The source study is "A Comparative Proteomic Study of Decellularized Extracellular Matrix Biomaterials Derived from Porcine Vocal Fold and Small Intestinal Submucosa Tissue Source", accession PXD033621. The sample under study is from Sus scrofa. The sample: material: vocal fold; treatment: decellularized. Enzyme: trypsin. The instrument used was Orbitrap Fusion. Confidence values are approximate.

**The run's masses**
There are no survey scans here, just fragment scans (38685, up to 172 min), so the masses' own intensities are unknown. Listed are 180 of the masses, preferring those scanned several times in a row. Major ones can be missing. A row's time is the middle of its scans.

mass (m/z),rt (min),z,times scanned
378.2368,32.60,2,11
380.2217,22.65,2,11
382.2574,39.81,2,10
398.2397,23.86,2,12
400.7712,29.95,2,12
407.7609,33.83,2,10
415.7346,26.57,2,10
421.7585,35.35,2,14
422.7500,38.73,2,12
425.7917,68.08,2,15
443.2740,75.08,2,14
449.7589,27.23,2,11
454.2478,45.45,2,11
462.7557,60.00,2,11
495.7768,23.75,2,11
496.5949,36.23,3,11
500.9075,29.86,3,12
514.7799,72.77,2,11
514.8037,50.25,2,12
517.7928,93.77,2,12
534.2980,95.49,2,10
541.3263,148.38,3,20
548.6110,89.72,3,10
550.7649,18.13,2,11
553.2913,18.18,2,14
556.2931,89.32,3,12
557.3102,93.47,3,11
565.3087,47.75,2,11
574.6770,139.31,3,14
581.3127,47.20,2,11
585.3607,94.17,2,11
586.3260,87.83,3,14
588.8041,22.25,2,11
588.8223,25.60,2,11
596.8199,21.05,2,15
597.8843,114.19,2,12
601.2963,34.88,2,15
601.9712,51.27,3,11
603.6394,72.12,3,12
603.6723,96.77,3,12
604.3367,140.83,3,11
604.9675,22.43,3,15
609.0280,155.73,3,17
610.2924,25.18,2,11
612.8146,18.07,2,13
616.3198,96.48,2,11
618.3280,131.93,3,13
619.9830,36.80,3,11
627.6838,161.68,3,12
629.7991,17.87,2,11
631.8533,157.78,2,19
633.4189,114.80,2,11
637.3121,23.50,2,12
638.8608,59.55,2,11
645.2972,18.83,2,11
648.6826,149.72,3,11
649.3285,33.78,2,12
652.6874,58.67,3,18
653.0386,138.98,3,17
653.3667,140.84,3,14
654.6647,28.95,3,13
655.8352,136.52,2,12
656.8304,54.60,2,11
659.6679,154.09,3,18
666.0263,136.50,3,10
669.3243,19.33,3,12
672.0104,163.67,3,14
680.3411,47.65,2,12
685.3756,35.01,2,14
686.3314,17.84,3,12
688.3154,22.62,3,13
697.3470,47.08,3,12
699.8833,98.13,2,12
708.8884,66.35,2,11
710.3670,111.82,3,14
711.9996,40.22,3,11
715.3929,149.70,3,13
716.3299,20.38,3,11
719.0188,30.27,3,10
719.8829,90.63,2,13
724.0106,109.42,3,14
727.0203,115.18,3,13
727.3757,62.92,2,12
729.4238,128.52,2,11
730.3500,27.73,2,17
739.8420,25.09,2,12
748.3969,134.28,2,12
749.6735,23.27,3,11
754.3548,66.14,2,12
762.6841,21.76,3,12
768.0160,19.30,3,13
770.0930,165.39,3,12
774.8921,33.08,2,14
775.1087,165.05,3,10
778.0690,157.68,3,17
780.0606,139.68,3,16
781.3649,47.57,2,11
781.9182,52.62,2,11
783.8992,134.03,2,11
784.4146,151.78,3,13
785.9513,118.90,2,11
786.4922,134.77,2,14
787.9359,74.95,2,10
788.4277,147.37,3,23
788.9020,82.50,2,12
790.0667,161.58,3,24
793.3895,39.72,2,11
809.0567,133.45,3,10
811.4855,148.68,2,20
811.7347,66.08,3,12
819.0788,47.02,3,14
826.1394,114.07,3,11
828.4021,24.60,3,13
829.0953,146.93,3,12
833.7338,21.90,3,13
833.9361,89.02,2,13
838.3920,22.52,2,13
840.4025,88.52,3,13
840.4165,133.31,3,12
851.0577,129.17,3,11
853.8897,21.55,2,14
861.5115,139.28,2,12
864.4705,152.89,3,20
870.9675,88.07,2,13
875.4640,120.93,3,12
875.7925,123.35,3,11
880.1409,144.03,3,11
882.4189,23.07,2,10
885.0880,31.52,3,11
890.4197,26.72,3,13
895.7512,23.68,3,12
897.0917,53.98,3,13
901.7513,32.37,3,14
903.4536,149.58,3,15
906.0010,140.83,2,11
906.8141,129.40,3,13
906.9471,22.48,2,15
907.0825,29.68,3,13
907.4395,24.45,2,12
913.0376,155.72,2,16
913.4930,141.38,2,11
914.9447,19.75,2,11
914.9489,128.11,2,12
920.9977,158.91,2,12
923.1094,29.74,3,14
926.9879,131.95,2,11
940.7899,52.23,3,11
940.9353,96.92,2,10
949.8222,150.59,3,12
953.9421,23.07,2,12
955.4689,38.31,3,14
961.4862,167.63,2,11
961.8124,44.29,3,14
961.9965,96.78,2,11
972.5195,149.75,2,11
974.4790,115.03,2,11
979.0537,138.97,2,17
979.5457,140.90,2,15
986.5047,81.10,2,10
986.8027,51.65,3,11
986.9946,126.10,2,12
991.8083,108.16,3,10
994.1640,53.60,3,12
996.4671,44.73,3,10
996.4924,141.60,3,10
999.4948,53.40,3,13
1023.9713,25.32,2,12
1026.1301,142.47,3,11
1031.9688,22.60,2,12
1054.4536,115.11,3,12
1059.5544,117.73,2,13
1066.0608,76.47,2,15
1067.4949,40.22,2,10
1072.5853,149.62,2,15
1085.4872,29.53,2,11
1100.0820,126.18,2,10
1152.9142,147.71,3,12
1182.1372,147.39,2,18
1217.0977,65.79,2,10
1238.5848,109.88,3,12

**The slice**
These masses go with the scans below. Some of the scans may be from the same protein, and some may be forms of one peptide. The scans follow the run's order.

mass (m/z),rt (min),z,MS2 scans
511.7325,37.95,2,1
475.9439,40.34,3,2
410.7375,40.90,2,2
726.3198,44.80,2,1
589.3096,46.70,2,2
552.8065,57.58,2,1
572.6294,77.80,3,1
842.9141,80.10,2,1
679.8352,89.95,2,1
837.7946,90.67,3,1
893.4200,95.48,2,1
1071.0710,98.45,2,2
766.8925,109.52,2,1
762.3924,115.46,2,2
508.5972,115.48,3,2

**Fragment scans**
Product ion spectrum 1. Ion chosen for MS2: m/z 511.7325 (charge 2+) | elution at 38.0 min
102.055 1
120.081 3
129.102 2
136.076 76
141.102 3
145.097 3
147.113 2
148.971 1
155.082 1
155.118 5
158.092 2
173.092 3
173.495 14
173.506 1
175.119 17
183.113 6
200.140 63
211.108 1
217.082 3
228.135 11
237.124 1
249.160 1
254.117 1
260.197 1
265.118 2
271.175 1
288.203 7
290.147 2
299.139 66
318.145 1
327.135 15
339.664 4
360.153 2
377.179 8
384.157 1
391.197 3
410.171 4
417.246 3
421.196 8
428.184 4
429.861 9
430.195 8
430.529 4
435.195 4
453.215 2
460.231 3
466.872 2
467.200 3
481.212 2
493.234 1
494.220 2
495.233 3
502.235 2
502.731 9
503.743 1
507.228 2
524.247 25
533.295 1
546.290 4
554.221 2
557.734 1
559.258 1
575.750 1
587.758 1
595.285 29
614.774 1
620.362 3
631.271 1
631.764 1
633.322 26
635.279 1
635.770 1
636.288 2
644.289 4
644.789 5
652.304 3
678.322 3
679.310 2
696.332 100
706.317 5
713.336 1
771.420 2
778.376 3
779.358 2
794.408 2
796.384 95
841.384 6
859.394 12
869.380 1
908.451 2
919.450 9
Peak labels: 175.12 is y1, 290.15 is y2, 377.18 is y3, 524.25 is y4, 595.29 is y5, 696.33 is y6, 859.39 is y7, 327.14 is b2, 428.18 is b3, 158.09 is y1-NH3, 360.15 is y3-NH3, 254.12 is y4-NH3(2+), 678.32 is y6-H2O, 679.31 is y6-NH3, 339.66 is y6-H2O(2+), 841.38 is y7-H2O, 421.20 is y7-H2O(2+), 410.17 is b3-H2O, 481.21 is b4-H2O, 299.14 is a2, 502.73 is parent-H2O(2+), 145.10 is int TA-CO, 155.08 is int TA-H2O, 173.09 is int TA, 237.12 is int YT-CO, 265.12 is int YT, 120.08 is immonium F, 136.08 is immonium Y
Peptide candidates:
  YYTAFSDR: 99%
Likely interfering peptide: NIYSEELR (2+), giving 228.14 is b2, 288.20 is y2, 391.20 is b3, 417.25 is y3, 546.29 is y4, 633.32 is y5, 796.38 is y6

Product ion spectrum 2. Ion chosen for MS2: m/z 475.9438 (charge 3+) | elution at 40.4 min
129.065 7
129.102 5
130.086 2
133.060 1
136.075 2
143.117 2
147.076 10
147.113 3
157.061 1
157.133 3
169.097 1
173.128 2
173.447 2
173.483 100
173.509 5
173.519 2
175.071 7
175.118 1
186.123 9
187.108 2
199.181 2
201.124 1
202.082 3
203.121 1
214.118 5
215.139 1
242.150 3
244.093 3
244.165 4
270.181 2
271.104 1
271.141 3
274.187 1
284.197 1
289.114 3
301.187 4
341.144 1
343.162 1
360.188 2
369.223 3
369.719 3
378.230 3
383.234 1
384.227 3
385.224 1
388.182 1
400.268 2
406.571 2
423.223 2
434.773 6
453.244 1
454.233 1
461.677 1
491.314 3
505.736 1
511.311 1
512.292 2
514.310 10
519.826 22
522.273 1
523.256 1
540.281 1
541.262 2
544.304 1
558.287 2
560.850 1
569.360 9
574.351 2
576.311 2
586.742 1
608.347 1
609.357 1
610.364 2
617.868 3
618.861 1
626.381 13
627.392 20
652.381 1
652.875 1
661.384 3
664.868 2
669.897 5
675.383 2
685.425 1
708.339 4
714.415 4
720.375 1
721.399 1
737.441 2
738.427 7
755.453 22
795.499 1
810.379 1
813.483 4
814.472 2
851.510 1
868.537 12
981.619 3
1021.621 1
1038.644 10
Peak labels: 147.11 is y1, 244.17 is y2, 400.27 is y3, 514.31 is y4, 627.39 is y5, 755.45 is y6, 378.23 is y6(2+), 868.54 is y7, 434.77 is y7(2+), 981.62 is y8, 491.31 is y8(2+), 1038.64 is y9, 519.83 is y9(2+), 569.36 is y10(2+), 626.38 is y11(2+), 669.90 is y12(2+), 175.07 is b2, 289.11 is b3, 388.18 is b4, 558.29 is b6, 129.10 is y1-H2O, 130.09 is y1-NH3, 610.36 is y5-NH3, 738.43 is y6-NH3, 369.72 is y6-NH3(2+), 851.51 is y7-NH3, 1021.62 is y9-NH3, 511.31 is y9-NH3(2+), 560.85 is y10-NH3(2+), 617.87 is y11-NH3(2+), 661.38 is y12-NH3(2+), 157.06 is b2-H2O, 271.10 is b3-H2O, 540.28 is b6-H2O, 541.26 is b6-NH3, 147.08 is a2, 360.19 is a4, 186.12 is int NV-CO, 202.08 is int SN, 214.12 is int NV, 242.15 is int IQ, 270.18 is int VGL, 271.14 is int NVG, 284.20 is int GLI, 384.23 is int NVGL, 512.29 is int QLNR
Peptide candidates:
  SSNVGLIQLNRPK: 99%

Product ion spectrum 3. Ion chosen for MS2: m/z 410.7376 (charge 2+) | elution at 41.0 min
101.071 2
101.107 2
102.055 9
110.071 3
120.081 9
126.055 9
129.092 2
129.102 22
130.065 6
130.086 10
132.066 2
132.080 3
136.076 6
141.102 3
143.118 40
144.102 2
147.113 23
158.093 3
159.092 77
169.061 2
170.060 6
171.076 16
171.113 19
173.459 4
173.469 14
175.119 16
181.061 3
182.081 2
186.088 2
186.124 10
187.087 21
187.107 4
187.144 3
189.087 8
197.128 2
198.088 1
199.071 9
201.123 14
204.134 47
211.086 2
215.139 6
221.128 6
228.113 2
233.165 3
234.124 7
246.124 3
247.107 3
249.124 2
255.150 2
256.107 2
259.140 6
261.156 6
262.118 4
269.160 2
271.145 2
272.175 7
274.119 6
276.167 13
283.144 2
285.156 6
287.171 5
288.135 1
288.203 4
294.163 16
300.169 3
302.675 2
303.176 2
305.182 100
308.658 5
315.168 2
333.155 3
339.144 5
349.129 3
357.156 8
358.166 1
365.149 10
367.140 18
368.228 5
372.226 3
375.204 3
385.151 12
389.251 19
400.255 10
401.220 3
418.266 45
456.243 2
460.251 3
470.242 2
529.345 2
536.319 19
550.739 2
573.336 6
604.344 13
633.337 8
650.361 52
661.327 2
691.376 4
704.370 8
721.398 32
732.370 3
Peak labels: 175.12 is y1, 276.17 is y2, 389.25 is y3, 536.32 is y4, 650.36 is y5, 721.40 is y6, 171.11 is b2, 285.16 is b3, 158.09 is y1-NH3, 259.14 is y2-NH3, 372.23 is y3-NH3, 633.34 is y5-NH3, 704.37 is y6-NH3, 143.12 is a2, 333.16 is int ANF, 375.20 is int NFL, 120.08 is immonium F
Peptide candidates:
  VANFLTR: 99%

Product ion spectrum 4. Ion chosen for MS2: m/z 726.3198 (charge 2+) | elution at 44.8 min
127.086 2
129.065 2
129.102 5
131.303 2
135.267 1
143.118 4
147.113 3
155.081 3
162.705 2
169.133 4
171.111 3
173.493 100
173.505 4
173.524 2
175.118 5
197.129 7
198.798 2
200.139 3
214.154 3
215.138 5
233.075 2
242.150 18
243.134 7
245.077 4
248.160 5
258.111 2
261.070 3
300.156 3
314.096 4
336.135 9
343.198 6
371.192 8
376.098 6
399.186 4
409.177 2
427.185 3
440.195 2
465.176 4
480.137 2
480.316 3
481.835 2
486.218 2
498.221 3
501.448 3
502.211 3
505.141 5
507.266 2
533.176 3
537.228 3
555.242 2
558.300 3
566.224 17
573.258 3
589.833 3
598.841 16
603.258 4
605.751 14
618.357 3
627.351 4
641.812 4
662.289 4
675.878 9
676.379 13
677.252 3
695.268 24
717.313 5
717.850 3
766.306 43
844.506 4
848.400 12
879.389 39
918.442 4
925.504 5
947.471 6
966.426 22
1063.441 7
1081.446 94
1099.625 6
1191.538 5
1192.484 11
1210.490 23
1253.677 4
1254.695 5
Peak labels: none made
Peptide candidates: unidentified

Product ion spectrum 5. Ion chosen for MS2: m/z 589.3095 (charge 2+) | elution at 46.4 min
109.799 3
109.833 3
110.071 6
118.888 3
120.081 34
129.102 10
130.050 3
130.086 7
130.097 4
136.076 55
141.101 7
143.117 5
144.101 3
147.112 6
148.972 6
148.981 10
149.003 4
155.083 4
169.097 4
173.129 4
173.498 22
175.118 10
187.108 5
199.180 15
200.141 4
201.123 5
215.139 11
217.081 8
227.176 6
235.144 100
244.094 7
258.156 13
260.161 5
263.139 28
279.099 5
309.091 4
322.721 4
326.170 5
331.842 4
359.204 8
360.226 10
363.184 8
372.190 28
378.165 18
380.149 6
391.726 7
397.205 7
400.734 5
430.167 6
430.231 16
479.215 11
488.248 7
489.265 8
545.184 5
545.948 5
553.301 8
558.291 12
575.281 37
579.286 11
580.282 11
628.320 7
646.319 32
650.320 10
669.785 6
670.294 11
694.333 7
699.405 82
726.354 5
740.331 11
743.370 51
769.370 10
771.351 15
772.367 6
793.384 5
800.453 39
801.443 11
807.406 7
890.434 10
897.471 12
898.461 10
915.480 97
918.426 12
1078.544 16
Peak labels: 147.11 is y1, 360.23 is y3, 489.27 is y4, 699.41 is y6, 800.45 is y7, 400.73 is y7(2+), 915.48 is y8, 1078.54 is y9, 263.14 is b2, 378.17 is b3, 479.22 is b4, 129.10 is y1-H2O, 130.09 is y1-NH3, 391.73 is y7-H2O(2+), 897.47 is y8-H2O, 898.46 is y8-NH3, 235.14 is a2, 217.08 is int DT, 244.09 is int EN, 279.10 is int YD, 380.15 is int YDT, 553.30 is int PLENV, 136.08 is immonium Y
Peptide candidates:
  VYDTPLENVK: 99%

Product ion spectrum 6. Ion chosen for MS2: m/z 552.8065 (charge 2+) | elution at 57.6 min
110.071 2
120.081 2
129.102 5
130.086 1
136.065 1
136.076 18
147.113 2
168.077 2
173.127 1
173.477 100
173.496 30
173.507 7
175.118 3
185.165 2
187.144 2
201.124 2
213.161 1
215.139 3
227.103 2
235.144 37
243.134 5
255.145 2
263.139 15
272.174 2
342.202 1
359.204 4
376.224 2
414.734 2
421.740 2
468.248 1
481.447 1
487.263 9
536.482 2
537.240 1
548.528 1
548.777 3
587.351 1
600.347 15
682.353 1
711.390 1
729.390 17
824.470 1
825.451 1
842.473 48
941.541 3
Peak labels: 175.12 is y1, 272.17 is y2, 359.20 is y3, 487.26 is y4, 600.35 is y5, 729.39 is y6, 842.47 is y7, 421.74 is y7(2+), 941.54 is y8, 263.14 is b2, 376.22 is b3, 255.15 is y2-NH3, 824.47 is y7-H2O, 825.45 is y7-NH3, 235.14 is a2, 185.17 is int VL-CO, 213.16 is int VL, 215.14 is int LE-CO, 243.13 is int LE, 342.20 is int VLE, 136.08 is immonium Y
Peptide candidates:
  YVLELQSPR: 99%

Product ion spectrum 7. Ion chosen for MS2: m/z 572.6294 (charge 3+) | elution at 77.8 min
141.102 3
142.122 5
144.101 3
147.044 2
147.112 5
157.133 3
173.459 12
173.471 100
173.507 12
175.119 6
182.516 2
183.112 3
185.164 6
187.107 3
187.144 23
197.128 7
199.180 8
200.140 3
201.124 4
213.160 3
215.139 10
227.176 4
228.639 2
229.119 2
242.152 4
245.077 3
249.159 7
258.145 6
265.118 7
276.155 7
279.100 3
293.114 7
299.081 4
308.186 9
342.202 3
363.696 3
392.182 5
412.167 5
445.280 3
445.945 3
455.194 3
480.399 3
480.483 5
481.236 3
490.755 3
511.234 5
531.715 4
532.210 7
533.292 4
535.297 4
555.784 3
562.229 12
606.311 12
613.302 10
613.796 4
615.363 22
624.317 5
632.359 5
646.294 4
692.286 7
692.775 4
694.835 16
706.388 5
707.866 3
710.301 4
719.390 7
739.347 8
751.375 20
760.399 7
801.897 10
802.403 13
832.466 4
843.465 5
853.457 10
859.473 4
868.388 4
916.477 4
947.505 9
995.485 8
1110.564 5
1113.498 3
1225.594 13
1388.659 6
Peak labels: 147.11 is y1, 276.16 is y2, 719.39 is y6, 832.47 is y7, 947.51 is y8, 555.78 is y9(2+), 1225.59 is y10, 613.30 is y10(2+), 1388.66 is y11, 694.84 is y11(2+), 751.38 is y12(2+), 801.90 is y13(2+), 215.14 is b2, 606.31 is b5, 1110.56 is b9, 258.15 is y2-H2O, 197.13 is b2-H2O, 187.14 is a2, 342.20 is int DLL, 392.18 is int LYD, 802.40 is y13(2+)+i
Peptide candidates:
  ITLYDYDLLSKDEK: 99%

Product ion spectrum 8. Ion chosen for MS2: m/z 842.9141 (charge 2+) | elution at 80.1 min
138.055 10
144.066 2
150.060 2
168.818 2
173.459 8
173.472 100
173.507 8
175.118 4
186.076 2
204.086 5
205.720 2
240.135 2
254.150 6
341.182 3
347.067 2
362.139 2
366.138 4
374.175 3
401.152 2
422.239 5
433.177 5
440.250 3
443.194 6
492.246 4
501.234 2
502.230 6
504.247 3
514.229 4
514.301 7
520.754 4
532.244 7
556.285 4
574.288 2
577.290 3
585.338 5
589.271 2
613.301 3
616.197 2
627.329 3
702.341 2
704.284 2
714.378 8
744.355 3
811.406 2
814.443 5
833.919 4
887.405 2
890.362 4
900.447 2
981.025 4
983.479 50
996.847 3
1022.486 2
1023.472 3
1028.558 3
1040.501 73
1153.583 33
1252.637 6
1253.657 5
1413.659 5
Peak labels: 175.12 is y1, 514.30 is y4, 585.34 is y5, 714.38 is y6, 983.48 is y9, 492.25 is y9(2+), 1040.50 is y10, 520.75 is y10(2+), 1153.58 is y11, 577.29 is y11(2+), 1252.64 is y12, 1413.66 is y13, 433.18 is b4, 532.24 is b5, 702.34 is b7, 811.41 is y7-H2O, 1022.49 is y10-H2O, 1023.47 is y10-NH3, 254.15 is b3-H2O, 514.23 is b5-H2O, 627.33 is b6-H2O, 504.25 is a5, 833.92 is parent-H2O(2+), 362.14 is int SLC[+58.0055], 374.18 is int LC[+58.0055]V
Peptide candidates:
  ASLC[+58.0055]VLGPGDEAPLER: 99%

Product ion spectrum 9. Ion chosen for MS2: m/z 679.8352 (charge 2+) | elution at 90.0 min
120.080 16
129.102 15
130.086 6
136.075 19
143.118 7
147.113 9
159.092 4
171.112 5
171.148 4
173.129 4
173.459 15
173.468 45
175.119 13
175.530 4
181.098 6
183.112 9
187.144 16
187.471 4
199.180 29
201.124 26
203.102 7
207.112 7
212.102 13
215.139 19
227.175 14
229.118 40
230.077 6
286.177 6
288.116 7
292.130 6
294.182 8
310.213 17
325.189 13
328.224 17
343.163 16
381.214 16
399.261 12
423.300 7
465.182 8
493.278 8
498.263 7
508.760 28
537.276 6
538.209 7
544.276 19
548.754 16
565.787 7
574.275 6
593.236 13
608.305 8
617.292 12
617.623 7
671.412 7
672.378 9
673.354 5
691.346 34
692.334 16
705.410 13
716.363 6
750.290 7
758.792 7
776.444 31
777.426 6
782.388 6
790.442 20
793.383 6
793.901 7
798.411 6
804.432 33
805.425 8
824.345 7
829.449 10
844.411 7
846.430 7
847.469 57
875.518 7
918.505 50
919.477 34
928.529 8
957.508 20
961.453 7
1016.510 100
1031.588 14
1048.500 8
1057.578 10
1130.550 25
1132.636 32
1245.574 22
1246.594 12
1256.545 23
Peak labels: 147.11 is y1, 294.18 is y2, 381.21 is y3, 544.28 is y4, 691.35 is y5, 804.43 is y6, 1016.51 is y8, 508.76 is y8(2+), 1130.55 is y9, 565.79 is y9(2+), 1245.57 is y10, 229.12 is b2, 343.16 is b3, 129.10 is y1-H2O, 130.09 is y1-NH3, 538.21 is b5-NH3, 201.12 is a2, 120.08 is immonium F, 136.08 is immonium Y
Peptide candidates:
  IDNPDIFYSFK: 99%
Likely interfering peptide: IITLAGPTNAIFK (2+), giving 227.18 is b2, 328.22 is b3, 790.44 is y7, 847.47 is y8, 918.51 is y9, 1031.59 is y10, 1132.64 is y11

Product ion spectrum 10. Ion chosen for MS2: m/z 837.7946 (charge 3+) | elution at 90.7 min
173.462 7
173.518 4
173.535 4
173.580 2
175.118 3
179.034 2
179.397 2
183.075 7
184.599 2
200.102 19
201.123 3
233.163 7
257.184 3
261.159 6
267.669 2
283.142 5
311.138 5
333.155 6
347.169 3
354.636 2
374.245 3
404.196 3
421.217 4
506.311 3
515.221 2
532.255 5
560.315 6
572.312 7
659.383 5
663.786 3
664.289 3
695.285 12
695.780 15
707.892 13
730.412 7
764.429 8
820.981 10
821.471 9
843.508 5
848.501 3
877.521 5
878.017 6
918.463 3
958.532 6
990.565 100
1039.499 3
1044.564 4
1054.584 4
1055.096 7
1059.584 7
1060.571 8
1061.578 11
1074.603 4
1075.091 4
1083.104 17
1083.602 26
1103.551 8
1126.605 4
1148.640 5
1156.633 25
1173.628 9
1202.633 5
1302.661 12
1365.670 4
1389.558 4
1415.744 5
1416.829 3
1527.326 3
Peak labels: 175.12 is y1, 572.31 is y11(2+), 707.89 is y14(2+), 764.43 is y15(2+), 820.98 is y16(2+), 877.52 is y17(2+), 990.57 is y19(2+), 1054.58 is y20(2+), 1083.10 is y21(2+), 1156.63 is y22(2+), 200.10 is b2, 347.17 is b3, 404.20 is b4, 532.26 is b5, 1126.61 is y11-NH3, 1074.60 is y21-NH3(2+), 183.08 is b2-NH3, 515.22 is b5-NH3, 333.16 is int QFG, 878.02 is y17(2+)+i, 1083.60 is y21(2+)+i
Peptide candidates:
  AQFGQPEILLGTIPGTGGTQRLTR: 90%

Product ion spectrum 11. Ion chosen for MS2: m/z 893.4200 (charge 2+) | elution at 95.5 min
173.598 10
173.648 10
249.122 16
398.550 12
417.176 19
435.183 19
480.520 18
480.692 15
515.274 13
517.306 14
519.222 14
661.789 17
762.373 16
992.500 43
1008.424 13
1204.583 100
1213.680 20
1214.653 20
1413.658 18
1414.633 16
Peak labels: 992.50 is y9, 1204.58 is y11, 435.18 is b4, 515.27 is y5-NH3, 417.18 is b4-H2O, 249.12 is a2
Peptide candidates:
  EFTGFPDPYAELNTGK: 60%

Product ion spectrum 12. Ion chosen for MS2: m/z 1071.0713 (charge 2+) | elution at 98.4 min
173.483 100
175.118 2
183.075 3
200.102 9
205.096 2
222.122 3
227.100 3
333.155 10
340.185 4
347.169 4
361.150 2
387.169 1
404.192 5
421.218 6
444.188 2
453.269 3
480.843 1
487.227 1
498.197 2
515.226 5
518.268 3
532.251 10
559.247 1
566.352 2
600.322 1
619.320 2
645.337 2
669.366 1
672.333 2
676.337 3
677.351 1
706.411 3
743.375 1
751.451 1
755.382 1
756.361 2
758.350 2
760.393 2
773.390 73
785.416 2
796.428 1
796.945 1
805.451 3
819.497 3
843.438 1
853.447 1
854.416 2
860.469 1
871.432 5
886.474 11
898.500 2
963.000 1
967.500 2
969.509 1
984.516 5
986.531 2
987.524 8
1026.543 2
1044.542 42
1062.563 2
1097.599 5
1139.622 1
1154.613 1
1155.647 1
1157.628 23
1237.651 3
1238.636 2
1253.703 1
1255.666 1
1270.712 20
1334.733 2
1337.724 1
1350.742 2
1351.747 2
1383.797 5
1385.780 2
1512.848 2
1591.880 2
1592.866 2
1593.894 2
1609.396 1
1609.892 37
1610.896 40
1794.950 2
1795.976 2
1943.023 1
Compared with scan 10, this peptide measures about 370.23 Da lighter. The peaks in common include that scan's b2, b3, b4, b5 and y1. Moved by the same mass, divided by the ion's charge: scan 10's y19(2+) to 805.45 (y16(2+) here).
Peak labels: 175.12 is y1, 518.27 is y5, 619.32 is y6, 676.34 is y7, 773.39 is y8, 886.47 is y9, 987.52 is y10, 1044.54 is y11, 1157.63 is y12, 1270.71 is y13, 1383.80 is y14, 1512.85 is y15, 1609.89 is y16, 805.45 is y16(2+), 200.10 is b2, 347.17 is b3, 404.19 is b4, 532.25 is b5, 758.35 is b7, 871.43 is b8, 984.52 is b9, 1097.60 is b10, 1154.61 is b11, 1255.67 is b12, 755.38 is y8-H2O, 756.36 is y8-NH3, 969.51 is y10-H2O, 1139.62 is y12-H2O, 1591.88 is y16-H2O, 1592.87 is y16-NH3, 860.47 is y17-H2O(2+), 183.08 is b2-NH3, 387.17 is b4-NH3, 515.23 is b5-NH3, 1237.65 is b12-H2O, 1238.64 is b12-NH3, 1350.74 is b13-H2O, 843.44 is a8, 1062.56 is parent-NH3(2+), 205.10 is int FG, 227.10 is int PE, 333.16 is int QFG, 340.19 is int PEI, 453.27 is int PEIL, 566.35 is int PEILL, 1351.75 is b13-H2O+i, 1610.90 is y16+i
Peptide candidates:
  AQFGQPEILLGTIPGTGGTQR: 99%

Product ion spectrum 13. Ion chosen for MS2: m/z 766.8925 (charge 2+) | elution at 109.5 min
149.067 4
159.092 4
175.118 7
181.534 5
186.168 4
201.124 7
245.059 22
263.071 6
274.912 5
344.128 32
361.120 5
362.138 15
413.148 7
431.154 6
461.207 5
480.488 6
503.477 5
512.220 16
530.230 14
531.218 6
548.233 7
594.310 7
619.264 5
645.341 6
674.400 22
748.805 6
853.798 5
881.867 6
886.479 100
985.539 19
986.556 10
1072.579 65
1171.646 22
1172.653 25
Peak labels: 175.12 is y1, 674.40 is y5, 886.48 is y7, 985.54 is y8, 1072.58 is y9, 1171.65 is y10, 263.07 is b2, 362.14 is b3, 461.21 is b4, 548.23 is b5, 245.06 is b2-H2O, 344.13 is b3-H2O, 530.23 is b5-H2O, 201.12 is int TV, 159.09 is immonium W, 1172.65 is y10+i
Peptide candidates:
  C[+58.0055]TVVSVPDSLLWR: 99%

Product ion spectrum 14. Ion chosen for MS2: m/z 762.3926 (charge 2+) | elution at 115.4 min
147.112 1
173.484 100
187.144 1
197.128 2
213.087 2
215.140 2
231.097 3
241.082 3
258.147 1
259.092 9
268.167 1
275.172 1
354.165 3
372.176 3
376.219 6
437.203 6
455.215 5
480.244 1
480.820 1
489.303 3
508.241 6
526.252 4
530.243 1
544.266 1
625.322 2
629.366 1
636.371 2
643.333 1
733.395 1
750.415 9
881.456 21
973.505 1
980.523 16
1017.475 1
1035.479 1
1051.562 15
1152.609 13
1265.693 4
Peak labels: 147.11 is y1, 275.17 is y2, 376.22 is y3, 489.30 is y4, 636.37 is y5, 750.42 is y6, 881.46 is y7, 980.52 is y8, 1051.56 is y9, 1152.61 is y10, 1265.69 is y11, 259.09 is b2, 372.18 is b3, 544.27 is b5, 643.33 is b6, 1035.48 is b9, 258.15 is y2-NH3, 733.40 is y6-NH3, 241.08 is b2-H2O, 354.17 is b3-H2O, 455.22 is b4-H2O, 526.25 is b5-H2O, 625.32 is b6-H2O, 1017.48 is b9-H2O, 231.10 is a2, 187.14 is int LT-CO, 197.13 is int LT-H2O, 215.14 is int LT
Peptide candidates:
  EELTAVMNFLTQK: 99%

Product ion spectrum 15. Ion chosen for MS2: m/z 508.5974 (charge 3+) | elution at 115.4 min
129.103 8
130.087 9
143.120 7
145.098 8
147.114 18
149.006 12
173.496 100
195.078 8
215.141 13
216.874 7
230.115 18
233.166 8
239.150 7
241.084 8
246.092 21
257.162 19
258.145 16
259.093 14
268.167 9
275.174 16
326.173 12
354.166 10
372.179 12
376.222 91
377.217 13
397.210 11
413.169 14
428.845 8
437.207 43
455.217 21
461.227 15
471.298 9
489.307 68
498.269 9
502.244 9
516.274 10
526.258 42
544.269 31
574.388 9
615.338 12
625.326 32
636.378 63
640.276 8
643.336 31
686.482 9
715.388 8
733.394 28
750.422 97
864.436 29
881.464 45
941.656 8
Same neutral mass as scan 14, at another charge and at about the same time. Shared peaks include that scan's b6, y1, y2, y3, y4, y5, y6 and y7.
Peak labels: 147.11 is y1, 275.17 is y2, 376.22 is y3, 489.31 is y4, 636.38 is y5, 750.42 is y6, 881.46 is y7, 259.09 is b2, 372.18 is b3, 544.27 is b5, 643.34 is b6, 129.10 is y1-H2O, 130.09 is y1-NH3, 257.16 is y2-H2O, 258.15 is y2-NH3, 471.30 is y4-H2O, 733.39 is y6-NH3, 864.44 is y7-NH3, 241.08 is b2-H2O, 354.17 is b3-H2O, 455.22 is b4-H2O, 526.26 is b5-H2O, 625.33 is b6-H2O, 516.27 is a5, 615.34 is a6, 215.14 is int LT, 230.12 is int TQ, 246.09 is int MN
Peptide candidates:
  EELTAVMNFLTQK: 99%

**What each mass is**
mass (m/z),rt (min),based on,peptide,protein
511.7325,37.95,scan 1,YYTAFSDR,UGT1A6
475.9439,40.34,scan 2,SSNVGLIQLNRPK,ECHS1
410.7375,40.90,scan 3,VANFLTR,UGT1A6
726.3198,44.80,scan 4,unknown,-
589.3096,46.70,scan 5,VYDTPLENVK,Dysferlin (A0A8D0WS70)
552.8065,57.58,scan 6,YVLELQSPR,PDLIM7
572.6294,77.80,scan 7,ITLYDYDLLSKDEK,Dysferlin (A0A8D0WS70)
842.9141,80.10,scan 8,ASLC[+58.0055]VLGPGDEAPLER,Dysferlin (A0A8D0WS70)
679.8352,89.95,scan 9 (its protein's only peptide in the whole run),IDNPDIFYSFK,KNG1 (rests on one peptide)
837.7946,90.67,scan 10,AQFGQPEILLGTIPGTGGTQRLTR,ECHS1
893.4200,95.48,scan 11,EFTGFPDPYAELNTGK (uncertain),"Dysferlin (A0A8D0WS70), if the peptide is right"
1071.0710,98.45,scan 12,AQFGQPEILLGTIPGTGGTQR,ECHS1
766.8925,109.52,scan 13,C[+58.0055]TVVSVPDSLLWR,KCTD12
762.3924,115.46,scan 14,EELTAVMNFLTQK,Amine oxidase (A0A480YBM4)
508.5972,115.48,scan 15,EELTAVMNFLTQK,Amine oxidase (A0A480YBM4)

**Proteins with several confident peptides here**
- Scans 1 and 3: 2 peptides of glucuronosyltransferase (UGT1A6, A0A8D2A0Q9). These scans cover residues 195-202 and 209-215 of its 815 residues.
- Scans 2, 10 and 12: 3 peptides of Enoyl-CoA hydratase, mitochondrial (ECHS1, A0A287AA21). These scans cover residues 82-94 and 196-219 of its 328 residues.
- Scans 5, 7 and 8: 3 peptides of Dysferlin (A0A8D0WS70). These scans cover residues 373-388, 1559-1568 and 1700-1713 of its 2123 residues. Scan 11 may belong here too.